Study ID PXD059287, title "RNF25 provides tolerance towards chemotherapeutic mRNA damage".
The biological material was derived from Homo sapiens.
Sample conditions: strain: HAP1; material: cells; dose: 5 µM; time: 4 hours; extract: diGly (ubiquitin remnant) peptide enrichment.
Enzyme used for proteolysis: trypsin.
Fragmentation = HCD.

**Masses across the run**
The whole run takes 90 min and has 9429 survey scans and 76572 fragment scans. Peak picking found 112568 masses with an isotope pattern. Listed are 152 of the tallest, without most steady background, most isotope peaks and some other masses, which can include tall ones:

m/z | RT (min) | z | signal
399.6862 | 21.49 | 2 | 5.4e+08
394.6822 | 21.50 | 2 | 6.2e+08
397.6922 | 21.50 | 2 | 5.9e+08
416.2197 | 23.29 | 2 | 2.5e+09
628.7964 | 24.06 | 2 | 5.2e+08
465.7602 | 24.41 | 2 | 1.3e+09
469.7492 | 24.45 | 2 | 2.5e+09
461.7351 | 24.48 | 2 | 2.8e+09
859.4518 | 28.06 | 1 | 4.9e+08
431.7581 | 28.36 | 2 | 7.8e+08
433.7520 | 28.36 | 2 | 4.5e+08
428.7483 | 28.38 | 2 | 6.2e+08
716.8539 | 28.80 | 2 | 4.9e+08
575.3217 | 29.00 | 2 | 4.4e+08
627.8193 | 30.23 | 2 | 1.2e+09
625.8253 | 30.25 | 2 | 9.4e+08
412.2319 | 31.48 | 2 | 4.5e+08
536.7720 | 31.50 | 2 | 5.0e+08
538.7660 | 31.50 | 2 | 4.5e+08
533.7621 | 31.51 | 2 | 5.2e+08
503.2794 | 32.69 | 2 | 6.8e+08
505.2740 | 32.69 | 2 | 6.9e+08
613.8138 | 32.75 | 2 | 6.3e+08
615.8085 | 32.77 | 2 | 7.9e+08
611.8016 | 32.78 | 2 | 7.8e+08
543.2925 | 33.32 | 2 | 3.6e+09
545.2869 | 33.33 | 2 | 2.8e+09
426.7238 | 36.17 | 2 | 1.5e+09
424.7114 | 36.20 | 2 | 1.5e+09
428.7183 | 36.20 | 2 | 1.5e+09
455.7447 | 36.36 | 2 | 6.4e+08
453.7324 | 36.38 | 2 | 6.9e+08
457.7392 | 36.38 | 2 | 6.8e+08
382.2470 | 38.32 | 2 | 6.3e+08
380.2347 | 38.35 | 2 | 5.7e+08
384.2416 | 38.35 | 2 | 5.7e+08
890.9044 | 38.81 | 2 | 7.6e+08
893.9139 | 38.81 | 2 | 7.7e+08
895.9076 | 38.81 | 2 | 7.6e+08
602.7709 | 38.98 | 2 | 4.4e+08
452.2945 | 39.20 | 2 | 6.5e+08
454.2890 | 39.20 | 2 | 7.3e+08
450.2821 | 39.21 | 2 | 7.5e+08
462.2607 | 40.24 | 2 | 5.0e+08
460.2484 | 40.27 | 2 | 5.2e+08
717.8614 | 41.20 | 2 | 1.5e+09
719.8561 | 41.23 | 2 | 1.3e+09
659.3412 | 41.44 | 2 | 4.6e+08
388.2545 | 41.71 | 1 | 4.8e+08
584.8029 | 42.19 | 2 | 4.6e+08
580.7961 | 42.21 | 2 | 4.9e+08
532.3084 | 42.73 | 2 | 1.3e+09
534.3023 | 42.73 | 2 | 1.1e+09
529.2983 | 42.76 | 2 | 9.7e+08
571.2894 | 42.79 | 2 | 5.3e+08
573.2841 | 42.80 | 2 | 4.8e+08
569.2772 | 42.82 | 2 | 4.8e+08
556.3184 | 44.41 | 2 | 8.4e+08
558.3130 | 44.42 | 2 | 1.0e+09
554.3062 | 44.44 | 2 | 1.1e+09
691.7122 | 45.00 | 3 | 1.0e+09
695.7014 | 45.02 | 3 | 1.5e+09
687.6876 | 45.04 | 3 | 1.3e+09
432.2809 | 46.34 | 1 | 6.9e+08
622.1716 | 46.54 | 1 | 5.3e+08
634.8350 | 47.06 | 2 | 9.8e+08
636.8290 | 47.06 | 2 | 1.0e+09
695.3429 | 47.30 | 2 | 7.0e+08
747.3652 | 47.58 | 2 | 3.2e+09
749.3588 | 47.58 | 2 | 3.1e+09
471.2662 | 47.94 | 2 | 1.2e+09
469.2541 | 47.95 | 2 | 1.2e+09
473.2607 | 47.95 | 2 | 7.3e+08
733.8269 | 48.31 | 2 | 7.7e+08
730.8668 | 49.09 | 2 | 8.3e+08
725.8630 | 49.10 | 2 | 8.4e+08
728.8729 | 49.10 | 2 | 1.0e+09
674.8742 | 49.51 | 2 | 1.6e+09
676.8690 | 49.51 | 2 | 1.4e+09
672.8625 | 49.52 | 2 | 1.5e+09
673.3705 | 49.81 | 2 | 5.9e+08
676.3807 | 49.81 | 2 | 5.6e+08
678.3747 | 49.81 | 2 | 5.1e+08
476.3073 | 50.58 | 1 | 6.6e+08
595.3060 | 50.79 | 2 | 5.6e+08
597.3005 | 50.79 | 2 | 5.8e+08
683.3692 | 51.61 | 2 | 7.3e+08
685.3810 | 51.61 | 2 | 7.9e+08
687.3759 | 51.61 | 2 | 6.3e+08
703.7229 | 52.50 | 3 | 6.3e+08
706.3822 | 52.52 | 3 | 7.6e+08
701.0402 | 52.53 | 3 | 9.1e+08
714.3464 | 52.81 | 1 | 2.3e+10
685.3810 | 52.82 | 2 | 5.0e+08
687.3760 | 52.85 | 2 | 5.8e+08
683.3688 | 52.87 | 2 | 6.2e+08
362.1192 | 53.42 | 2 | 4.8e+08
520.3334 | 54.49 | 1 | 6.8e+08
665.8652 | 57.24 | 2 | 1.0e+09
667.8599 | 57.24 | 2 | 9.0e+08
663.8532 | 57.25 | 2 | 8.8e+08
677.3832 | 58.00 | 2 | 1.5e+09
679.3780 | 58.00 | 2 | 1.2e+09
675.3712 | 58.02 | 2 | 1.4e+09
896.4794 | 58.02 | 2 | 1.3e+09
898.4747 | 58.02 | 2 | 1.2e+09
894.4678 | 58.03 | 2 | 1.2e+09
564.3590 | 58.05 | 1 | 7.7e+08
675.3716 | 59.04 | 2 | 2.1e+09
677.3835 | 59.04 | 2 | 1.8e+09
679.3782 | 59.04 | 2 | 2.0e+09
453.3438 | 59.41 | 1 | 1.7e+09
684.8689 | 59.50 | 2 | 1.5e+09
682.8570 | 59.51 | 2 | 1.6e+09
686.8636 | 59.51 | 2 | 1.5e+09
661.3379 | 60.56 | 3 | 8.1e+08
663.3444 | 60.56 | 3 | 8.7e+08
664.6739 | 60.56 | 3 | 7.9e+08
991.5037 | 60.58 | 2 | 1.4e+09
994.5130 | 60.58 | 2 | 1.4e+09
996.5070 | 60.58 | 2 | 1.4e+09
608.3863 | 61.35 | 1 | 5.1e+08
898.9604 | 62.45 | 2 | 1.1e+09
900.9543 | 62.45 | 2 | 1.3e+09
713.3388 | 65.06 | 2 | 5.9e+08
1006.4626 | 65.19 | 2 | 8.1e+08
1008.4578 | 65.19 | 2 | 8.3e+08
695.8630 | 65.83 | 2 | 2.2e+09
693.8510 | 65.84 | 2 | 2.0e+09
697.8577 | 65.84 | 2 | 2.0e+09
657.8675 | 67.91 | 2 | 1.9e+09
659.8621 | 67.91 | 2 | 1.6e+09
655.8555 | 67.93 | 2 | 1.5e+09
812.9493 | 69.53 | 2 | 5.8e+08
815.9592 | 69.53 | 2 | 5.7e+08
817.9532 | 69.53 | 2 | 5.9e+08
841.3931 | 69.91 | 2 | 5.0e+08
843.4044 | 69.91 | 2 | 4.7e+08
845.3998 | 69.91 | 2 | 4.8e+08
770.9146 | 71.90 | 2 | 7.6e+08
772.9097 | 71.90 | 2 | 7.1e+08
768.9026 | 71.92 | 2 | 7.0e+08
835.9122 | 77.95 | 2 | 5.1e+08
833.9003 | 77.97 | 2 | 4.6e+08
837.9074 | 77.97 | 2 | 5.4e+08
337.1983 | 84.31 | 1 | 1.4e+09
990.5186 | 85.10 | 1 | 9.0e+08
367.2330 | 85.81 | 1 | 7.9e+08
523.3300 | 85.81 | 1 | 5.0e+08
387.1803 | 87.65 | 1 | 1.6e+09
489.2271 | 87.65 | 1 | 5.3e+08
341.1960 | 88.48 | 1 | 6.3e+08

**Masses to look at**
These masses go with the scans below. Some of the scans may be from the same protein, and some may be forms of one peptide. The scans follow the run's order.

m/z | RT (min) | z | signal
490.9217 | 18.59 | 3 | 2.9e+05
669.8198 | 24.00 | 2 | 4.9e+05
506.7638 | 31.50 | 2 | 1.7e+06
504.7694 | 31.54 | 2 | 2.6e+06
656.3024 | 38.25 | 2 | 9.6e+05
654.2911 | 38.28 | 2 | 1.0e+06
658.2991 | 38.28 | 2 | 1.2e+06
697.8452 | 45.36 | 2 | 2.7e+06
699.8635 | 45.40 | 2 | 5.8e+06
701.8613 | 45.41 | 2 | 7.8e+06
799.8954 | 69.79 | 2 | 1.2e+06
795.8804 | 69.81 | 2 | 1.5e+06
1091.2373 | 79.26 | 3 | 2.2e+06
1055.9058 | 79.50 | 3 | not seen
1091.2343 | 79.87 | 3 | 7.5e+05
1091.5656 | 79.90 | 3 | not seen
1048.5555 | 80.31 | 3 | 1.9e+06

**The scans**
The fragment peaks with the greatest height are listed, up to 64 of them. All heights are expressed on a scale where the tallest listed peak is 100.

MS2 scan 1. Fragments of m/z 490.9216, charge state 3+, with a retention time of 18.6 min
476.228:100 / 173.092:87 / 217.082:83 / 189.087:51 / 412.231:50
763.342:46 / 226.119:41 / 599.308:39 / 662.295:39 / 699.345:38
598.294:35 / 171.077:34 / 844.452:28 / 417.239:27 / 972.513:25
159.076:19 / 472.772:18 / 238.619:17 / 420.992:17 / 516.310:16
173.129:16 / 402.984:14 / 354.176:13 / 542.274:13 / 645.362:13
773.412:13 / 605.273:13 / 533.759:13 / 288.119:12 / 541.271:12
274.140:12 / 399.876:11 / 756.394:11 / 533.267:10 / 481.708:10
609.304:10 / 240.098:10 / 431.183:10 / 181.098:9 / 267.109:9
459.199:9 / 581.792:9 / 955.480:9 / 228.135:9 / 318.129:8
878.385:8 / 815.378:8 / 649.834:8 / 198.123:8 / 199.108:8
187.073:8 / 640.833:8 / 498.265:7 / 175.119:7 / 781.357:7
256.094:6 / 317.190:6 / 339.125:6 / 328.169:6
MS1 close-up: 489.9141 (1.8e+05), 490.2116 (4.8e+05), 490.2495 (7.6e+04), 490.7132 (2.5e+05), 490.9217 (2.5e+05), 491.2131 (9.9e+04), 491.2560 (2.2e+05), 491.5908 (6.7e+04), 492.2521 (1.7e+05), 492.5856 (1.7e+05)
Identified fragments: b2 (173.09), b3 (274.14), internal-PQQ (354.18), y10^3 (399.88), y3 (417.24), y4 (516.31), y9-NH3^2 (542.27), y10^2 (599.31), b6-H2O (609.30), y11-H2O^2 (640.83), y5 (645.36), y11^2 (649.83), y6-NH3 (756.39), y6 (773.41), y7 (844.45), y8-NH3 (955.48), y8 (972.51)
Rank 1: TATPQQAQEVHEK(+4.03)
Probability correct: 0.99
Alternative assignments: nothing close

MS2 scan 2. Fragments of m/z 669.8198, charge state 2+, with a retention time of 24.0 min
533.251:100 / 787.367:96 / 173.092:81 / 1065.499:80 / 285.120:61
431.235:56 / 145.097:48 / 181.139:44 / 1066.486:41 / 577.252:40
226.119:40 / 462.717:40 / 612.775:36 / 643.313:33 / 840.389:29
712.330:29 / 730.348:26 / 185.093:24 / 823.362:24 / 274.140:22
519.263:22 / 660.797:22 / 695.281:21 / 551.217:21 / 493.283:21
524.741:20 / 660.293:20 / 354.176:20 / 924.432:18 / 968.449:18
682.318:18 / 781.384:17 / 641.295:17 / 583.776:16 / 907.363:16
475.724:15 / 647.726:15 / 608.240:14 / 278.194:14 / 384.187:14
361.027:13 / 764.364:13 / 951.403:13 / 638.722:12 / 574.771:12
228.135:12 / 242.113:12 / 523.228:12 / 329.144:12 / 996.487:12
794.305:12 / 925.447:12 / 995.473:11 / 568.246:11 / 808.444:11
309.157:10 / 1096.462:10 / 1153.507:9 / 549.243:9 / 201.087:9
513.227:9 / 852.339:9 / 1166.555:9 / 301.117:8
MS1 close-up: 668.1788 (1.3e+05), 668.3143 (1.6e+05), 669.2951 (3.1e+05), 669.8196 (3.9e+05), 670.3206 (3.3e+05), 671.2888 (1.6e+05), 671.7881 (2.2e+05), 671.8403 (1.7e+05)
Relative to scan 1, the neutral mass is about 132.12 Da lighter. Recurring here: that scan's b2 and b3. Shifted by that mass: that scan's y3 to 285.12 (y2 here), y4 to 384.19 (y3 here), y6 to 641.30 (y5 here), y7 to 712.33 (y6 here), y8 to 840.39 (y7 here).
Identified fragments: a2 (145.10), b2 (173.09), b3 (274.14), y2 (285.12), internal-AQE (329.14), internal-PQQ (354.18), y3 (384.19), y8-H2O^2 (475.72), y4 (513.23), y9-NH3^2 (524.74), y9^2 (533.25), y10-H2O^2 (574.77), y10^2 (583.78), y5 (641.30), internal-PQQAQE (682.32), y6 (712.33), y7-NH3 (823.36), y7 (840.39), y8-NH3 (951.40), y8 (968.45), y9 (1065.50), y10 (1166.56)
Rank 1: TATPQQAQEVHE
Probability correct: 0.99
Alternative assignments: nothing close

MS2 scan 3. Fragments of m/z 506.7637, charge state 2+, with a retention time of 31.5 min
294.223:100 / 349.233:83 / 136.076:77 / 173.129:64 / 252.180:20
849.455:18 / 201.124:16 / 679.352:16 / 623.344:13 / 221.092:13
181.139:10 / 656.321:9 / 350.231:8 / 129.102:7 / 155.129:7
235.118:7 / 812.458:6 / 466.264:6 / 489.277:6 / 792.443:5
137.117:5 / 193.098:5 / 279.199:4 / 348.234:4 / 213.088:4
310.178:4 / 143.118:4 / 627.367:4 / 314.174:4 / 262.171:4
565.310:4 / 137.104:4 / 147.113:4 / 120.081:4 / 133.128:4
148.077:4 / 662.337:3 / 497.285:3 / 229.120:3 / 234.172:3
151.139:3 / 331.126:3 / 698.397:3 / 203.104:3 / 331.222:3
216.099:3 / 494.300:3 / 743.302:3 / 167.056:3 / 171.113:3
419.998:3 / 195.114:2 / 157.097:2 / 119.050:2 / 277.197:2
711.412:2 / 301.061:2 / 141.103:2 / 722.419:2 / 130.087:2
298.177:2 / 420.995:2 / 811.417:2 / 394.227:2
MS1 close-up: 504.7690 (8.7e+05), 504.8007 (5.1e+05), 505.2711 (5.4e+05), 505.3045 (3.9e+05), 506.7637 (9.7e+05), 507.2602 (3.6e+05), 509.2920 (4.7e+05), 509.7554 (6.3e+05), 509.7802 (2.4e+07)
Identified fragments: imm Y (136.08), y1-H2O (137.12), y1 (155.13), a2 (193.10), b2 (221.09), y2-H2O (234.17), y2 (252.18), internal-NTD (331.13), y3-H2O (331.22), y3 (349.23), y5 (565.31), y6 (679.35), y7 (792.44), y8 (849.46)
Rank 1: YGINTDPPK(+8.01)
Probability correct: 0.99
Alternative assignments: nothing close

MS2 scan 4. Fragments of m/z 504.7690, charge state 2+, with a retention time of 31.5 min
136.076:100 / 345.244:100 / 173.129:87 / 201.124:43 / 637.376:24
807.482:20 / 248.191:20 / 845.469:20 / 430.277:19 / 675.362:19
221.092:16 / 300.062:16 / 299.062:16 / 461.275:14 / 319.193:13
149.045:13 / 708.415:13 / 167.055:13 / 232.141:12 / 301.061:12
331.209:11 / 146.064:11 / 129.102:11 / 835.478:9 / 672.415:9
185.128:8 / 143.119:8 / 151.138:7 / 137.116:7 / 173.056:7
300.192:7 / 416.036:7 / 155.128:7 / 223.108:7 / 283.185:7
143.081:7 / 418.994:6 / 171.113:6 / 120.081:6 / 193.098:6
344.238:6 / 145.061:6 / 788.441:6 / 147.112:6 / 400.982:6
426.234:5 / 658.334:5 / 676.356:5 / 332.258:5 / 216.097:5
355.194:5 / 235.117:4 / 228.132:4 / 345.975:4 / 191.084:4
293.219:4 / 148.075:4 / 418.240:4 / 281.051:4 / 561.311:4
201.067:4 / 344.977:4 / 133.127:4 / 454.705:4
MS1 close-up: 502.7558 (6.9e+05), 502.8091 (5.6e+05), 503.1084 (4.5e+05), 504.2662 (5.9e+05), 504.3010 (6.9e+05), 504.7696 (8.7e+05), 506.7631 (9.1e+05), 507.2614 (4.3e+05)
Compared with scan 3, this peptide measures about 3.99 Da lighter. Recurring here: that scan's b2. Moved by the same mass: that scan's y1 to 151.14, y2 to 248.19, y3 to 345.24, y6 to 675.36, y7 to 788.44.
Identified fragments: y1-H2O (133.13), imm Y (136.08), y1 (151.14), a2 (193.10), b2 (221.09), y2 (248.19), y3 (345.24), y6-NH3 (658.33), y6 (675.36), y7 (788.44), y8 (845.47)
Rank 1: YGINTDPPK(+4.03)
Probability correct: 0.99
Alternative assignments: nothing close

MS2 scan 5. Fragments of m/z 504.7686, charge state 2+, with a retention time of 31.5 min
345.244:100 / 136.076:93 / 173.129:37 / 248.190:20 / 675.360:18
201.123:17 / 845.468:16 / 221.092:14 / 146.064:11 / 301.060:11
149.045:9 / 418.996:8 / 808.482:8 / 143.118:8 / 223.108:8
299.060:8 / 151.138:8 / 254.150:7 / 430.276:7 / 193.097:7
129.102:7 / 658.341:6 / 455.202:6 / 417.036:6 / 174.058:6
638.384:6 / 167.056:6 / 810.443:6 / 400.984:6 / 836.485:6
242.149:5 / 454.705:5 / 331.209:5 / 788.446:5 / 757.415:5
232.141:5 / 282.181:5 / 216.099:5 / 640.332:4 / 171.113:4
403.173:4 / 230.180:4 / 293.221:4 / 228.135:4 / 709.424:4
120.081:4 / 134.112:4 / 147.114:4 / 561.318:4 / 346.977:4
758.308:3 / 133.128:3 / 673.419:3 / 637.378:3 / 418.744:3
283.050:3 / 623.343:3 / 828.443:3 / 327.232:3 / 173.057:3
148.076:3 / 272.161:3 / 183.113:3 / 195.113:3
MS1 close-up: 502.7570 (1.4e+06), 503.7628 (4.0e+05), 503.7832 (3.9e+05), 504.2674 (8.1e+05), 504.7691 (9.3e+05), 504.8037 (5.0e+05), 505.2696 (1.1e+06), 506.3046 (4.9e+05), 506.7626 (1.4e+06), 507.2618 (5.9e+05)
The same precursor as scan 4 and at about the same time. The peaks in common include scan 4's b2, y1, y2, y3, y6, y7 and y8.
Identified fragments: y1-H2O (133.13), y1-NH3 (134.11), imm Y (136.08), internal-GI-CO (143.12), y1 (151.14), internal-GI (171.11), a2 (193.10), internal-PP (195.11), internal-NT (216.10), b2 (221.09), internal-IN (228.14), y2-H2O (230.18), y2 (248.19), y5-H2O^2 (272.16), y3-H2O (327.23), y3 (345.24), y5 (561.32), y6-NH3 (658.34), y6 (675.36), y7 (788.45), y8-NH3 (828.44), y8 (845.47)
Rank 1: YGINTDPPK(+4.03)
Probability correct: 0.99
Alternative assignments: nothing close

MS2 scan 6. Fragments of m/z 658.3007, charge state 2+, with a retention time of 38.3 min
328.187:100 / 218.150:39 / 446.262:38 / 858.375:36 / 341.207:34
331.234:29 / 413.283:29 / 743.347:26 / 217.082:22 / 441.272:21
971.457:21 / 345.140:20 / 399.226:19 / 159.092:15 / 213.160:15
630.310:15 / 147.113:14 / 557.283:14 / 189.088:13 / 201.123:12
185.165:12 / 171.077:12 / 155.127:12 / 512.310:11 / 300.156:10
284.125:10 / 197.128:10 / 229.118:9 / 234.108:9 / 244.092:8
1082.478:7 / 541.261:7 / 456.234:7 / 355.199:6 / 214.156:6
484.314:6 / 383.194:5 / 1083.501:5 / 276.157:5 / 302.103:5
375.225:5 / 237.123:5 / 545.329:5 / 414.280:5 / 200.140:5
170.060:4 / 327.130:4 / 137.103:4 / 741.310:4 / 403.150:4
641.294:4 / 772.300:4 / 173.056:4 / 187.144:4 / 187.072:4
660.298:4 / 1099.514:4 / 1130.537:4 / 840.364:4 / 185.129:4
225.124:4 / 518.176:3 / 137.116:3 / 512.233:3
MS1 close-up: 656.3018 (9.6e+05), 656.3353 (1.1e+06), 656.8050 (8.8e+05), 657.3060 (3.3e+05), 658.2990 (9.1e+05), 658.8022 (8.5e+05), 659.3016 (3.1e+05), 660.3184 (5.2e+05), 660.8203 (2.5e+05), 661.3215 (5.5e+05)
Identified fragments: y1-H2O (137.12), y1 (155.13), imm W (159.09), a2 (189.09), b2 (217.08), b3-H2O (327.13), y2 (341.21), b3 (345.14), internal-DGET (403.15), y3 (456.23), y9-H2O^2 (541.26), y4 (557.28), b7-H2O (741.31), y6 (743.35), y7-H2O (840.36), y7 (858.38), y8 (971.46), y9 (1099.51)
Rank 1: TDQLDGETDWK(+8.01)
Probability correct: 0.99
Alternative assignments: nothing close

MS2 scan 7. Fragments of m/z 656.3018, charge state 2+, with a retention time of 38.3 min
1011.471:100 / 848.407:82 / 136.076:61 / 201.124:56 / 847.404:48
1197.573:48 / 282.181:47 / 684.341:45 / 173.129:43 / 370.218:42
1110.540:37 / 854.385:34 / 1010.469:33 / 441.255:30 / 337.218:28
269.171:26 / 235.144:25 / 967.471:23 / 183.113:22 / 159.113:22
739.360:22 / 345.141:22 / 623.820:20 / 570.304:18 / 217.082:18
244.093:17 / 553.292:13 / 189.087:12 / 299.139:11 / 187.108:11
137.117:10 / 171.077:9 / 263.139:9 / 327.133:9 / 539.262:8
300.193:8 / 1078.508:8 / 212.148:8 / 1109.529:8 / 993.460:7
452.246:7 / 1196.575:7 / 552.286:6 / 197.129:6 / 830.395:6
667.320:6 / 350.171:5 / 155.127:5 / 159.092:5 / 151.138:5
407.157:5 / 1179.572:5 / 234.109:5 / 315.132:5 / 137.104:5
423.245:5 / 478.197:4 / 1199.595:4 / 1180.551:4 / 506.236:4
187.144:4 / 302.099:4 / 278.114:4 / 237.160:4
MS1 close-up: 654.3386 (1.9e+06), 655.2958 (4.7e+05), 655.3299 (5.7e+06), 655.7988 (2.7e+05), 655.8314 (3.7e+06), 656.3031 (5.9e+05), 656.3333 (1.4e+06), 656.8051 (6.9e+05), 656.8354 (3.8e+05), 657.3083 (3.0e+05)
Against scan 6, the neutral mass is about 4.00 Da lighter. Recurring here: scan 6's b2 and b3. Moved by the same mass: that scan's y2 to 337.22, y3 to 452.25, y4 to 553.29, y6 to 739.36, y7 to 854.39.
Identified fragments: y1 (151.14), imm W (159.09), a2 (189.09), b2 (217.08), b3-H2O (327.13), y2 (337.22), b3 (345.14), y3 (452.25), y9-H2O^2 (539.26), y4 (553.29), y6 (739.36), y7 (854.39), y8 (967.47), y9-NH3 (1078.51)
Rank 1: TDQLDGETDWK(+4.03)
Probability correct: 0.99
Alternative assignments: nothing close

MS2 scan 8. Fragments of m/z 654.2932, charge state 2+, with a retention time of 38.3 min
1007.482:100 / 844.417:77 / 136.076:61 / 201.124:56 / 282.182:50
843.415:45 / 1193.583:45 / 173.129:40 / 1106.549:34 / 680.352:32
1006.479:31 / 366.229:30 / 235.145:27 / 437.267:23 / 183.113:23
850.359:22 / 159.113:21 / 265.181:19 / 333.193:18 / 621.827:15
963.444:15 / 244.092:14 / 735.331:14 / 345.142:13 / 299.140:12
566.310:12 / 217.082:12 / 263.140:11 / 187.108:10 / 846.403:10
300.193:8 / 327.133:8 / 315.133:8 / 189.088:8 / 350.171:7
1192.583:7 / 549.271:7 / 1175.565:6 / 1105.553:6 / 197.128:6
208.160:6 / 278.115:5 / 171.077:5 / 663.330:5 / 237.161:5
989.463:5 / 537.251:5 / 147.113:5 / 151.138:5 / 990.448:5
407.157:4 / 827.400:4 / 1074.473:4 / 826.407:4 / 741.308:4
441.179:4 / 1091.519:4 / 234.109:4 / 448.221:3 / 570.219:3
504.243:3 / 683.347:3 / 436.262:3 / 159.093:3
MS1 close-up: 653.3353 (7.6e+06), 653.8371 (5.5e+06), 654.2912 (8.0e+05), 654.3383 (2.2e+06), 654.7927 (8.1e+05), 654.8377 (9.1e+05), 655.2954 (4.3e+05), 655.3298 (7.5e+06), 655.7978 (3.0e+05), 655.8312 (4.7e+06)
Compared with scan 7, this peptide measures about 4.02 Da lighter. Shared peaks include scan 7's b2 and b3. Shifted by that mass: that scan's y2 to 333.19, y3 to 448.22, y4 to 549.27, y6 to 735.33, y7 to 850.36.
Identified fragments: y1 (147.11), imm W (159.09), a2 (189.09), b2 (217.08), b3-H2O (327.13), y2 (333.19), b3 (345.14), y3 (448.22), y9-H2O^2 (537.25), y4 (549.27), y6 (735.33), b7-H2O (741.31), y7 (850.36), y8 (963.44), y9-NH3 (1074.47)
Rank 1: TDQLDGETDWK
Probability correct: 0.90
Alternative assignments: nothing close

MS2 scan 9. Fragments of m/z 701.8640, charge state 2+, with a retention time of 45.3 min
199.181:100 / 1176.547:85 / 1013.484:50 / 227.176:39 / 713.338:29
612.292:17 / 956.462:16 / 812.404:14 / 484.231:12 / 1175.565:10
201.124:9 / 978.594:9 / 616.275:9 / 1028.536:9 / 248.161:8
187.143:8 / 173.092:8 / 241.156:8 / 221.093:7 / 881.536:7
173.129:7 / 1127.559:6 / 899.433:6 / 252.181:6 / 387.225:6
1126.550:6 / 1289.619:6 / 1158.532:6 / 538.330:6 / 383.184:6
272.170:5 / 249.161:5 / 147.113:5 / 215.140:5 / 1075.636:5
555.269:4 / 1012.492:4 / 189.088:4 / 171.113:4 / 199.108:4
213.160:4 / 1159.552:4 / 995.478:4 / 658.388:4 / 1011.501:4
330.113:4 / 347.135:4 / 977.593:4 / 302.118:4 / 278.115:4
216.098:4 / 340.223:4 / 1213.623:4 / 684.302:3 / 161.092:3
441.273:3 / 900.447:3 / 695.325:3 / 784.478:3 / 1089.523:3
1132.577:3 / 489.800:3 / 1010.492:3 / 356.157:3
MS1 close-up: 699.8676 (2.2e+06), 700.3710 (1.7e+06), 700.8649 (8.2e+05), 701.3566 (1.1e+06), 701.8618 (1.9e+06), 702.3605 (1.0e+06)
Identified fragments: internal-AT (173.09), internal-VT-CO (173.13), a2 (199.18), internal-VT (201.12), internal-YG (221.09), b2 (227.18), internal-YGG (278.12), internal-TC[+125.0477]-CO (302.12), internal-TC[+125.0477] (330.11), y2 (383.18), y3 (484.23), y4 (555.27), y5 (612.29), y6-H2O (695.33), y6 (713.34), y7 (812.40), y8 (899.43), y9 (956.46), y10-H2O (995.48), y10 (1013.48), y11-H2O (1158.53), y11 (1176.55), y12 (1289.62)
Rank 1: IIYGGSVTGATC[+125.0477]K[+8.0142]
Probability correct: 0.90
Alternative assignments: nothing close

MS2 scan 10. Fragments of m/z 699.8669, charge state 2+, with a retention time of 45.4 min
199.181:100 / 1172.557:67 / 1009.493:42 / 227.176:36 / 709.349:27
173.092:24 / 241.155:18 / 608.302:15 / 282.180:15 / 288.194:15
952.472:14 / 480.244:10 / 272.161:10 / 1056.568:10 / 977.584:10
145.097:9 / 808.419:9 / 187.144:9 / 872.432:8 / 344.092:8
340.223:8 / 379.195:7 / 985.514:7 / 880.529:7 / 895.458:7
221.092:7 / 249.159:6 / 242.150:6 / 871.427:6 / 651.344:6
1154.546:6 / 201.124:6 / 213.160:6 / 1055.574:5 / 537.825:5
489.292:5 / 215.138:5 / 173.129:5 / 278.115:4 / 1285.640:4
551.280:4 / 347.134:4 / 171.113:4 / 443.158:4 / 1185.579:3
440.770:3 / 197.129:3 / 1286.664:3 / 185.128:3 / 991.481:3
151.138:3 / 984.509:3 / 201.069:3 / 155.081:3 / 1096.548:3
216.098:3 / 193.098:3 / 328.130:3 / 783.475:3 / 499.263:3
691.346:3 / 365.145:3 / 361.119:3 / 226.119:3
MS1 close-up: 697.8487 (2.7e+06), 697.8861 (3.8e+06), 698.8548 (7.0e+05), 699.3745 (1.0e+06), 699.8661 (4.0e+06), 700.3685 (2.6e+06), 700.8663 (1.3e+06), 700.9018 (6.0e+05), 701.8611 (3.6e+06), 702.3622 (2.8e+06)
Against scan 9, this peptide measures about 3.99 Da lighter. Shared peaks include that scan's b2. Moved by the same mass: scan 9's y2 to 379.20, y3 to 480.24, y4 to 551.28, y5 to 608.30, y6 to 709.35.
Identified fragments: internal-AT-CO (145.10), y1 (151.14), internal-AT-H2O (155.08), internal-AT (173.09), internal-VT-CO (173.13), internal-YG-CO (193.10), a2 (199.18), internal-VT (201.12), internal-YG (221.09), b2 (227.18), internal-YGG (278.12), internal-YGGS (365.15), y2 (379.20), y3 (480.24), y4 (551.28), y5 (608.30), y6 (709.35), y7 (808.42), y8 (895.46), y9 (952.47), y10-H2O (991.48), y10 (1009.49), y11-H2O (1154.55), y11 (1172.56), y12 (1285.64)
Rank 1: IIYGGSVTGATC[+125.0477]K[+4.0251]
Probability correct: 0.90
Alternative assignments: nothing close

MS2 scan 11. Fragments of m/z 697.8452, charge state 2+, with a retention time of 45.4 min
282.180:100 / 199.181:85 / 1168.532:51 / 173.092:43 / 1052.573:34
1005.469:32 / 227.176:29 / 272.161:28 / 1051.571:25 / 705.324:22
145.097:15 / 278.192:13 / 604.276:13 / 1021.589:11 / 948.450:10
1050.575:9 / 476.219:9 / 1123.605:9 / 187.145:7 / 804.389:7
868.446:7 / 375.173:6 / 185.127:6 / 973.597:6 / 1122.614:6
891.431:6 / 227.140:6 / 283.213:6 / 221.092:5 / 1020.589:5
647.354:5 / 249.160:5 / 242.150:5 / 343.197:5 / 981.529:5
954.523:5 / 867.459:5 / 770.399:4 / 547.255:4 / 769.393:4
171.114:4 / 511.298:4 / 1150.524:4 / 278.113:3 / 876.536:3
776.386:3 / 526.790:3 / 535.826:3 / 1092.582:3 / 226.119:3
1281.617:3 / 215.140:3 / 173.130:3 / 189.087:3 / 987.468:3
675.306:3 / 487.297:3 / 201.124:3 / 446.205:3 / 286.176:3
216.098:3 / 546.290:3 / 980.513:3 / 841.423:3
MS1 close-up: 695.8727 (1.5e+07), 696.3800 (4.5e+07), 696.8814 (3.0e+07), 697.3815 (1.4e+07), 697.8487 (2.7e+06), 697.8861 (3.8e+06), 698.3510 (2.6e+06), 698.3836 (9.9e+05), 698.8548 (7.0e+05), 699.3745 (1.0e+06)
Against scan 10, the neutral mass is about 4.04 Da lighter. Recurring here: scan 10's b2. Moved by the same mass: that scan's y7 to 804.39, y8 to 891.43, y9 to 948.45, y10 to 1005.47, y11 to 1168.53.
Identified fragments: a2 (199.18), b2 (227.18), internal-YGG (278.11), y2 (375.17), y3 (476.22), y4 (547.26), y5 (604.28), y6 (705.32), y7 (804.39), y8 (891.43), y9 (948.45), y10 (1005.47), y11-H2O (1150.52), y11 (1168.53), y12 (1281.62)
Rank 1: IIYGGSVTGATC[+125.0477]K
Probability correct: 0.90
Alternative assignments: nothing close

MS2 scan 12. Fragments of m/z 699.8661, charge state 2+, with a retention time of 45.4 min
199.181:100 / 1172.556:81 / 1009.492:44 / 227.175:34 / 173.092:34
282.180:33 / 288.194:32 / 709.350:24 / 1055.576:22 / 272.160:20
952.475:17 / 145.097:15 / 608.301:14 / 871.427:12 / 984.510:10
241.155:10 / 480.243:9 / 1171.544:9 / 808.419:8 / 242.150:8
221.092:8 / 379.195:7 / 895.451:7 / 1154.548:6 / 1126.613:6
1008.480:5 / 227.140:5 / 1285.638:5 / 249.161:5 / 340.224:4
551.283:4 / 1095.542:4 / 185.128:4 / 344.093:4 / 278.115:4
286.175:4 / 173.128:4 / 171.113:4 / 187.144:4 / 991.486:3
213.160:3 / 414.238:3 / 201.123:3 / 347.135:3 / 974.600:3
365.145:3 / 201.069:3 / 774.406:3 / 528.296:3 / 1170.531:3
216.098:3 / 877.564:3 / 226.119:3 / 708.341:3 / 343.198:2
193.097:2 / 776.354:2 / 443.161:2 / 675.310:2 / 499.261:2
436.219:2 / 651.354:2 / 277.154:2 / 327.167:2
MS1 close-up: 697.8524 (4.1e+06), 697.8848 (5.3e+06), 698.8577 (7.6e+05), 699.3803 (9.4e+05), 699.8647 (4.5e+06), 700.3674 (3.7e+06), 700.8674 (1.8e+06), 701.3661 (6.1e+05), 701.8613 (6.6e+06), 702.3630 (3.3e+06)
The same precursor as scan 10 and at about the same time. The peaks in common include scan 10's y5, y6, y7, y8, y9, y10, y11 and y12.
Identified fragments: internal-AT-CO (145.10), internal-AT (173.09), internal-VT-CO (173.13), internal-YG-CO (193.10), a2 (199.18), internal-VT (201.12), internal-YG (221.09), b2 (227.18), internal-IY-CO (249.16), internal-IY (277.15), internal-YGG (278.12), internal-YGGS (365.15), y2 (379.20), y3 (480.24), y4 (551.28), y5 (608.30), y6 (709.35), y7 (808.42), y8 (895.45), y9 (952.48), y10-H2O (991.49), y10 (1009.49), y11-H2O (1154.55), y11 (1172.56), y12 (1285.64)
Rank 1: IIYGGSVTGATC[+125.0477]K[+4.0251]
Probability correct: 0.90
Alternative assignments: nothing close

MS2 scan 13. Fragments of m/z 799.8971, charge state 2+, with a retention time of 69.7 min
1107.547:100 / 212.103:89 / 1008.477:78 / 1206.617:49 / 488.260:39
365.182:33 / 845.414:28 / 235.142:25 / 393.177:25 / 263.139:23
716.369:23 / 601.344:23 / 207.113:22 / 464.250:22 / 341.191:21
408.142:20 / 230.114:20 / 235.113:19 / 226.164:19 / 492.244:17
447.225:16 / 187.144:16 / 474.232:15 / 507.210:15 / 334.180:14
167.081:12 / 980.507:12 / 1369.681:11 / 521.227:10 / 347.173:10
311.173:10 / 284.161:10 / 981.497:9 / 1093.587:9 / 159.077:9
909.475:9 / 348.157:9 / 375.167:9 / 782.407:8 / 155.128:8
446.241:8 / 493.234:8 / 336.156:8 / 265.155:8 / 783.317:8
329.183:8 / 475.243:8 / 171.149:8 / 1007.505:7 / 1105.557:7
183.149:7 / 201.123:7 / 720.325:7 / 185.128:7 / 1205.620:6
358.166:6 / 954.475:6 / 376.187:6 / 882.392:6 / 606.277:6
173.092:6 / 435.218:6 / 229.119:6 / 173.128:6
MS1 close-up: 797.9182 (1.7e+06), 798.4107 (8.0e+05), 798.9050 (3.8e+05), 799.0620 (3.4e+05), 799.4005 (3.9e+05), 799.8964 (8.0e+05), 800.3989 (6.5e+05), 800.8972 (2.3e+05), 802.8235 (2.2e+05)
Identified fragments: y1 (155.13), b2 (159.08), internal-TA (173.09), internal-DI-CO (201.12), b3-H2O (212.10), y2 (226.16), internal-DI (229.12), b3 (230.11), internal-YV (263.14), internal-TAY (336.16), y3 (341.19), a4 (365.18), b4-H2O (375.17), internal-DIF (376.19), b4 (393.18), internal-YED (408.14), internal-IFDA (447.23), a5 (464.25), b5-H2O (474.23), y4 (488.26), b5 (492.24), internal-VYED (507.21), internal-YEDI (521.23), y5 (601.34), y6 (716.37), y7 (845.41), y8 (1008.48), y9 (1107.55), y10 (1206.62), y11 (1369.68)
Rank 1: GTAYVVYEDIFDAK(+8.01)
Probability correct: 0.99
Alternative assignments: nothing close

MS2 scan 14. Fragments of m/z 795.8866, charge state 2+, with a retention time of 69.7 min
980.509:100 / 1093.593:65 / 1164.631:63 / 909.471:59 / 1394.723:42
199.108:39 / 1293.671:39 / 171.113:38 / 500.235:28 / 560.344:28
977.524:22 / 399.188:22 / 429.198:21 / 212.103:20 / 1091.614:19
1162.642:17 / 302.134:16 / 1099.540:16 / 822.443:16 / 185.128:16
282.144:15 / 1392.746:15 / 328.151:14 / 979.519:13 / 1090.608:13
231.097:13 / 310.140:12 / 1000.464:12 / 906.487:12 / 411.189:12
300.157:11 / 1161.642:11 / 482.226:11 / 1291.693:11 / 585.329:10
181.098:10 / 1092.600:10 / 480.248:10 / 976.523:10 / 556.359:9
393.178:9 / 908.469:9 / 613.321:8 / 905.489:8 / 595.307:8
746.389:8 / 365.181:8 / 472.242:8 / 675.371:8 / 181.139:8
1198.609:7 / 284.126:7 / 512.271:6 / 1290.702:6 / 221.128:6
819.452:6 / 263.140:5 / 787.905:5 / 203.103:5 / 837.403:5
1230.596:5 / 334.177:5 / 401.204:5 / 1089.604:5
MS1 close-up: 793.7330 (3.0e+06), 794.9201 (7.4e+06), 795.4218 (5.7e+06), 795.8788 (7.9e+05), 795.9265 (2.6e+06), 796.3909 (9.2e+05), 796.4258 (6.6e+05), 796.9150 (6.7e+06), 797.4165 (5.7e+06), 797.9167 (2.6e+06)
Relative to scan 13, this peptide measures about 8.02 Da lighter. Shared peaks include that scan's b4. Shifted by that mass: scan 13's y4 to 480.25, y7 to 837.40, y8 to 1000.46, y9 to 1099.54, y10 to 1198.61.
Identified fragments: b3-H2O (212.10), a4 (365.18), b4 (393.18), y4 (480.25), y7 (837.40), y8 (1000.46), y9 (1099.54), y10 (1198.61)
Rank 1: GTAYVVYEDIFDAK
Probability correct: 0.90
Alternative assignments: nothing close

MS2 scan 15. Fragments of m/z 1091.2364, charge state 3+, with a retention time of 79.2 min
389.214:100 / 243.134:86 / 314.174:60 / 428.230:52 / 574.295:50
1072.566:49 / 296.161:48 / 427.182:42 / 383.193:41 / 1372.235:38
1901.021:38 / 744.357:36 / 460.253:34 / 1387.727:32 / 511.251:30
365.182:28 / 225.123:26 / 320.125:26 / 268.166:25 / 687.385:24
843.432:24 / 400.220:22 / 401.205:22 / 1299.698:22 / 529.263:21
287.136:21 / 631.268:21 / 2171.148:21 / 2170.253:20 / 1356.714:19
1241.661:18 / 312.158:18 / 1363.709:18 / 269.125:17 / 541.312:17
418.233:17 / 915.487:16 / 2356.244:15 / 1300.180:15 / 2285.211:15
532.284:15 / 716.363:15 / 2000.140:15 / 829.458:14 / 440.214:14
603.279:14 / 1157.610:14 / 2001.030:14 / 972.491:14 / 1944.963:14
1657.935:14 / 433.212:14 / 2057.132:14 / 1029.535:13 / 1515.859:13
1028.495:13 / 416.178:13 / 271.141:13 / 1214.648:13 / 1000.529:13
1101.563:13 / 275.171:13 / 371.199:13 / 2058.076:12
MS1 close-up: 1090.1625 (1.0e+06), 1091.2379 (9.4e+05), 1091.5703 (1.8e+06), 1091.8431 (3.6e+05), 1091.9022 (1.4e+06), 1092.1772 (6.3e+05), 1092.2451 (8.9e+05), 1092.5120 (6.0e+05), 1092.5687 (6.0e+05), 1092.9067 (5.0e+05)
Identified fragments: b2-H2O (225.12), b2 (243.13), internal-ASQ-H2O (269.13), internal-ASQ (287.14), b3-H2O (296.16), internal-PDV (312.16), b3 (314.17), internal-DGF (320.13), b4-H2O (383.19), y2 (389.21), internal-LASQ (400.22), b4 (401.21), internal-PDVD (427.18), internal-NAK(+114.04) (428.23), internal-DGFL (433.21), internal-QPDV (440.21), y3 (460.25), b5-H2O (511.25), b5 (529.26), internal-INAK(+114.04) (541.31), y4 (574.30), y5 (687.39), y7 (915.49), y18^2 (1000.53), y25-NH3^2 (1363.71), y25^2 (1372.24), y11 (1387.73), y17 (1901.02)
Rank 1: ELASQPDVDGFLVGGASLKPEFVDIINAK(+114.04)Q
Probability correct: 0.90
Alternative assignments: nothing close

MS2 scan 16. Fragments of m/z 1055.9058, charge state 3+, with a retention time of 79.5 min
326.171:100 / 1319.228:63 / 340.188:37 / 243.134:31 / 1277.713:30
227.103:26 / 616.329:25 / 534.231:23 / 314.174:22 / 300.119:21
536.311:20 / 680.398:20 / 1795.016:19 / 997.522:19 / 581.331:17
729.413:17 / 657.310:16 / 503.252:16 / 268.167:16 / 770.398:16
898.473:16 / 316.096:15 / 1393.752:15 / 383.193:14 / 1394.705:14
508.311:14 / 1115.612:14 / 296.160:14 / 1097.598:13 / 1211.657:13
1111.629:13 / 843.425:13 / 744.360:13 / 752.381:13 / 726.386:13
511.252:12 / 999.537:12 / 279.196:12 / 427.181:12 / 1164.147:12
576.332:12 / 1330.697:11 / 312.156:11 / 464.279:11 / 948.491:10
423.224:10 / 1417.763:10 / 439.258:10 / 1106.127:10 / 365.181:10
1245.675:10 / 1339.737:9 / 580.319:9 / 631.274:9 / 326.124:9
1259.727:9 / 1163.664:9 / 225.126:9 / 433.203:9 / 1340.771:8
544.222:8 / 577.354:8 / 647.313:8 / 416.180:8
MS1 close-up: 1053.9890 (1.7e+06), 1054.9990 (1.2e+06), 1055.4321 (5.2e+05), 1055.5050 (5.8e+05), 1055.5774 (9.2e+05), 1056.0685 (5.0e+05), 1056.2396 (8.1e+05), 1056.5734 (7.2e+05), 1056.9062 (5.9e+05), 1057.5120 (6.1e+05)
Compared with scan 15, this peptide measures about 105.99 Da lighter. Recurring here: scan 15's b2 and b3. Moved by the same mass, divided by the ion's charge: scan 15's y17 to 1795.02, y25^2 to 1319.23.
Identified fragments: b2-H2O (225.13), b2 (243.13), y2 (279.20), b3-H2O (296.16), internal-PDV (312.16), b3 (314.17), b4-H2O (383.19), internal-PDVD (427.18), y4 (464.28), b5-H2O (511.25), y5 (577.35), internal-PDVDGF (631.27), y21^2 (1106.13), y22^2 (1163.66), y11 (1277.71), y25^2 (1319.23), y27-H2O^2 (1417.76), y17 (1795.02)
Rank 1: ELASQPDVDGFLVGGASLK(+4.03)PEFVDIINAK(+4.03)Q
Probability correct: 0.90
Alternative assignments: nothing close

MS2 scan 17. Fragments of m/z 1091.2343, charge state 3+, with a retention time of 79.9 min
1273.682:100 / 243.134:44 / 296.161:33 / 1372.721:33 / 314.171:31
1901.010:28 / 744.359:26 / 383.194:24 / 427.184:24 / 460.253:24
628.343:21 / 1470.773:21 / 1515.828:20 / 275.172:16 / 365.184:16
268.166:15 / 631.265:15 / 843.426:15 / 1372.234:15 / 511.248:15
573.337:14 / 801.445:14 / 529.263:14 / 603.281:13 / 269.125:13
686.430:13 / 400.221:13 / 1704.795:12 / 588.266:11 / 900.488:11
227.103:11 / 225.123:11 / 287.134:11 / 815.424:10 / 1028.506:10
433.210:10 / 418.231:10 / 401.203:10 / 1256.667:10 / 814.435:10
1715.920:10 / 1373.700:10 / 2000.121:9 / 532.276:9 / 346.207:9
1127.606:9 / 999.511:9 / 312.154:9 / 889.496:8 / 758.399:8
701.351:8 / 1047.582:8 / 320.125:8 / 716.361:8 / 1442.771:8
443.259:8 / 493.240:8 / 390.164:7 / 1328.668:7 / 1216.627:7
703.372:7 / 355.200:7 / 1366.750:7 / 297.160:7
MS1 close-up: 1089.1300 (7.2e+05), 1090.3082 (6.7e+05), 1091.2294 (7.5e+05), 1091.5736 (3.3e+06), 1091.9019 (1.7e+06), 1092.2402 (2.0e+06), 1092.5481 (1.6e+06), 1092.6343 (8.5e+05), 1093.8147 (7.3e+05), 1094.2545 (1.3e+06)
The same precursor as scan 15. A modification may sit on another residue here, which would move the fragments between the two sites. Recurring here: scan 15's b2, b3, b4, b5, y17 and y25^2.
Identified fragments: b2-H2O (225.12), internal-PE (227.10), b2 (243.13), internal-ASQ-H2O (269.13), y2 (275.17), internal-ASQ (287.13), b3-H2O (296.16), internal-PDV (312.15), b3 (314.17), internal-DGF (320.13), y3 (346.21), b4-H2O (383.19), internal-LASQ (400.22), b4 (401.20), internal-PDVD (427.18), internal-DGFL (433.21), internal-SLK(+114.04) (443.26), y4 (460.25), b5-H2O (511.25), b5 (529.26), y5 (573.34), internal-PEFVD (588.27), y11-H2O^2 (628.34), y6 (686.43), internal-PEFVDI (701.35), y12^2 (758.40), y7 (801.45), y9 (1047.58), y22^2 (1216.63), y11-NH3 (1256.67), y11 (1273.68), y25^2 (1372.23), y27-H2O^2 (1470.77), y12 (1515.83), y14 (1715.92), y17 (1901.01), y18 (2000.12)
Rank 1: ELASQPDVDGFLVGGASLK(+114.04)PEFVDIINAKQ
Probability correct: 0.99
Alternative assignments: nothing close

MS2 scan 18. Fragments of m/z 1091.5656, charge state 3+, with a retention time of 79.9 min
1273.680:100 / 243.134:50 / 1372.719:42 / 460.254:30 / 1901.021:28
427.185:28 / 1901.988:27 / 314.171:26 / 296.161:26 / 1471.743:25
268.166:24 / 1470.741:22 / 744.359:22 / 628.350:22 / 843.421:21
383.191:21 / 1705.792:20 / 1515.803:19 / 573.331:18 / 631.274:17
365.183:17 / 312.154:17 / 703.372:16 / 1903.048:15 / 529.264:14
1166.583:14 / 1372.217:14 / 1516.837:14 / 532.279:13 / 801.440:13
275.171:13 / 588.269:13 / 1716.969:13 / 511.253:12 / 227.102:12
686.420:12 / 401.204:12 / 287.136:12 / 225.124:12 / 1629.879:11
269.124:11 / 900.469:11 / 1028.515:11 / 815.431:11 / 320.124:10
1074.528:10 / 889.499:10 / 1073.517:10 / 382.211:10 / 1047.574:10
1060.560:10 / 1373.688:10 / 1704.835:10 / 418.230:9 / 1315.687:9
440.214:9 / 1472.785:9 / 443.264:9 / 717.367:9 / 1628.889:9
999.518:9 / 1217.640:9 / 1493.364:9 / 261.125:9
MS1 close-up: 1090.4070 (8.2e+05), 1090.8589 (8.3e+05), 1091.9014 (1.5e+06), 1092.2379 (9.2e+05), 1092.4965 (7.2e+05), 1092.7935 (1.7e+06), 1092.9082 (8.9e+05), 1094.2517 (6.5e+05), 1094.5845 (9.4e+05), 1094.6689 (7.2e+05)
Identified fragments: b2-H2O (225.12), internal-PE (227.10), b2 (243.13), internal-ASQ-H2O (269.12), y2 (275.17), internal-ASQ (287.14), b3-H2O (296.16), internal-PDV (312.15), b3 (314.17), internal-DGF (320.12), b4-H2O (383.19), b4 (401.20), internal-PDVD (427.19), internal-QPDV (440.21), internal-SLK(+114.04) (443.26), y4 (460.25), b5-H2O (511.25), b5 (529.26), y5 (573.33), internal-PEFVD (588.27), y11-H2O^2 (628.35), internal-PDVDGF (631.27), y6 (686.42), y7 (801.44), y9 (1047.57), y11 (1273.68), y25^2 (1372.22), y25^2 13C (1372.72), y27-H2O^2 (1470.74), y12 (1515.80), y13 (1628.89), y13 13C (1629.88), y17 (1901.02)
Rank 1: ELASQPDVDGFLVGGASLK(+114.04)PEFVDIINAKQ at M+1
Probability correct: 0.90
Alternative assignments: nothing close

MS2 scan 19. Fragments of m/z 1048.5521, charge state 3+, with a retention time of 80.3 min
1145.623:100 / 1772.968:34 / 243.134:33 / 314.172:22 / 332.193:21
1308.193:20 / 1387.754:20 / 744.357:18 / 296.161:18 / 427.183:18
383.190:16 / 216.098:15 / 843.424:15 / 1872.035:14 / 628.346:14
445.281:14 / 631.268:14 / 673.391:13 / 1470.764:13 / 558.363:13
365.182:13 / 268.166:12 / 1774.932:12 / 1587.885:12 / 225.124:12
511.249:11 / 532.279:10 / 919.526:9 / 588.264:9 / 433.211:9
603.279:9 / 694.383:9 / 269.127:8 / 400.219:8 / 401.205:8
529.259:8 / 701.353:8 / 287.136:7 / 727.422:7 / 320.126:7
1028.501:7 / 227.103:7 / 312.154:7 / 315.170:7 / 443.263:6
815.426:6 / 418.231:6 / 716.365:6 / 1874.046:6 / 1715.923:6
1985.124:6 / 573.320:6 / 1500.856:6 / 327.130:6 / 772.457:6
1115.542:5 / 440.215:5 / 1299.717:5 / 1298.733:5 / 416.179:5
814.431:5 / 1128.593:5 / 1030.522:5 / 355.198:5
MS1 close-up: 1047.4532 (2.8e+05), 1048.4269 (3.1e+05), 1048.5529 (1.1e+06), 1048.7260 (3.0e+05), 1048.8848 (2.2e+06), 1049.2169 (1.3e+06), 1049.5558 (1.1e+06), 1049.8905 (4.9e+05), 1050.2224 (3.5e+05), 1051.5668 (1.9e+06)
Compared with scan 17, the neutral mass is about 128.05 Da lighter. Shared peaks include scan 17's b2, b3, b4 and b5. Moved by the same mass: that scan's y5 to 445.28 (y4 here), y7 to 673.39 (y6 here), y9 to 919.53 (y8 here), y11 to 1145.62 (y10 here), y12 to 1387.75 (y11 here).
Identified fragments: internal-SQ (216.10), b2-H2O (225.12), internal-PE (227.10), b2 (243.13), internal-ASQ-H2O (269.13), internal-ASQ (287.14), b3-H2O (296.16), internal-PDV (312.15), b3 (314.17), y3-NH3 (315.17), internal-DGF (320.13), y3 (332.19), b4-H2O (383.19), internal-LASQ (400.22), b4 (401.21), internal-PDVD (427.18), internal-DGFL (433.21), internal-QPDV (440.22), internal-SLK(+114.04) (443.26), y4 (445.28), b5-H2O (511.25), b5 (529.26), y5 (558.36), y10^2 (573.32), internal-PEFVD (588.26), y6 (673.39), y11^2 (694.38), internal-PEFVDI (701.35), y7 (772.46), y8 (919.53), y10-NH3 (1128.59), y10 (1145.62), y24^2 (1308.19), y11 (1387.75), y12 (1500.86), y13 (1587.89), y15 (1715.92), y16 (1772.97), y17 (1872.04), y18 (1985.12)
Rank 1: ELASQPDVDGFLVGGASLK(+114.04)PEFVDIINAK
Probability correct: 0.99
Alternative assignments: nothing close

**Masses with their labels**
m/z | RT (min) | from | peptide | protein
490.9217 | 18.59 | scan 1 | TATPQQAQEVHEK(+4.03) | TPI1
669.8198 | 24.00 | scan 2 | TATPQQAQEVHE | TPI1
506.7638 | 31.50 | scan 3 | YGINTDPPK(+8.01) | SF3B6
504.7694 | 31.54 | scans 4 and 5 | YGINTDPPK(+4.03) | SF3B6
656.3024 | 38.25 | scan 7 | TDQLDGETDWK(+4.03) | ATP9B (or a close relative)
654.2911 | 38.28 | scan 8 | TDQLDGETDWK | ATP9B (or a close relative)
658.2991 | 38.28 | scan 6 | TDQLDGETDWK(+8.01) | ATP9B (or a close relative)
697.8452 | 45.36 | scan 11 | IIYGGSVTGATC[+125.0477]K | TPI1
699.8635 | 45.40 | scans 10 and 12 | IIYGGSVTGATC[+125.0477]K[+4.0251] | TPI1
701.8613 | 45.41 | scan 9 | IIYGGSVTGATC[+125.0477]K[+8.0142] | TPI1
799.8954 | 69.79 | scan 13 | GTAYVVYEDIFDAK(+8.01) | SF3B6
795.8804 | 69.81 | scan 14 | GTAYVVYEDIFDAK | SF3B6
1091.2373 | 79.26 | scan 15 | ELASQPDVDGFLVGGASLKPEFVDIINAK(+114.04)Q | TPI1
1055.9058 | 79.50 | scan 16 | ELASQPDVDGFLVGGASLK(+4.03)PEFVDIINAK(+4.03)Q | TPI1
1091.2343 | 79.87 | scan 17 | ELASQPDVDGFLVGGASLK(+114.04)PEFVDIINAKQ | TPI1
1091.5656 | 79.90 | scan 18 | ELASQPDVDGFLVGGASLK(+114.04)PEFVDIINAKQ at M+1 | TPI1
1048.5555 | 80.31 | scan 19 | ELASQPDVDGFLVGGASLK(+114.04)PEFVDIINAK | TPI1

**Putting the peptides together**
- Scans 1, 2, 9, 10, 11, 12, 15, 16, 17, 18 and 19: 5 peptides of Triosephosphate isomerase (TPI1, P60174). These scans cover residues 176-188 and 207-249 of its 249 residues.
- Scans 3, 4, 5, 13 and 14: 2 peptides of Splicing factor 3B subunit 6 (SF3B6, Q9Y3B4). These scans cover residues 58-71 and 117-125 of its 125 residues.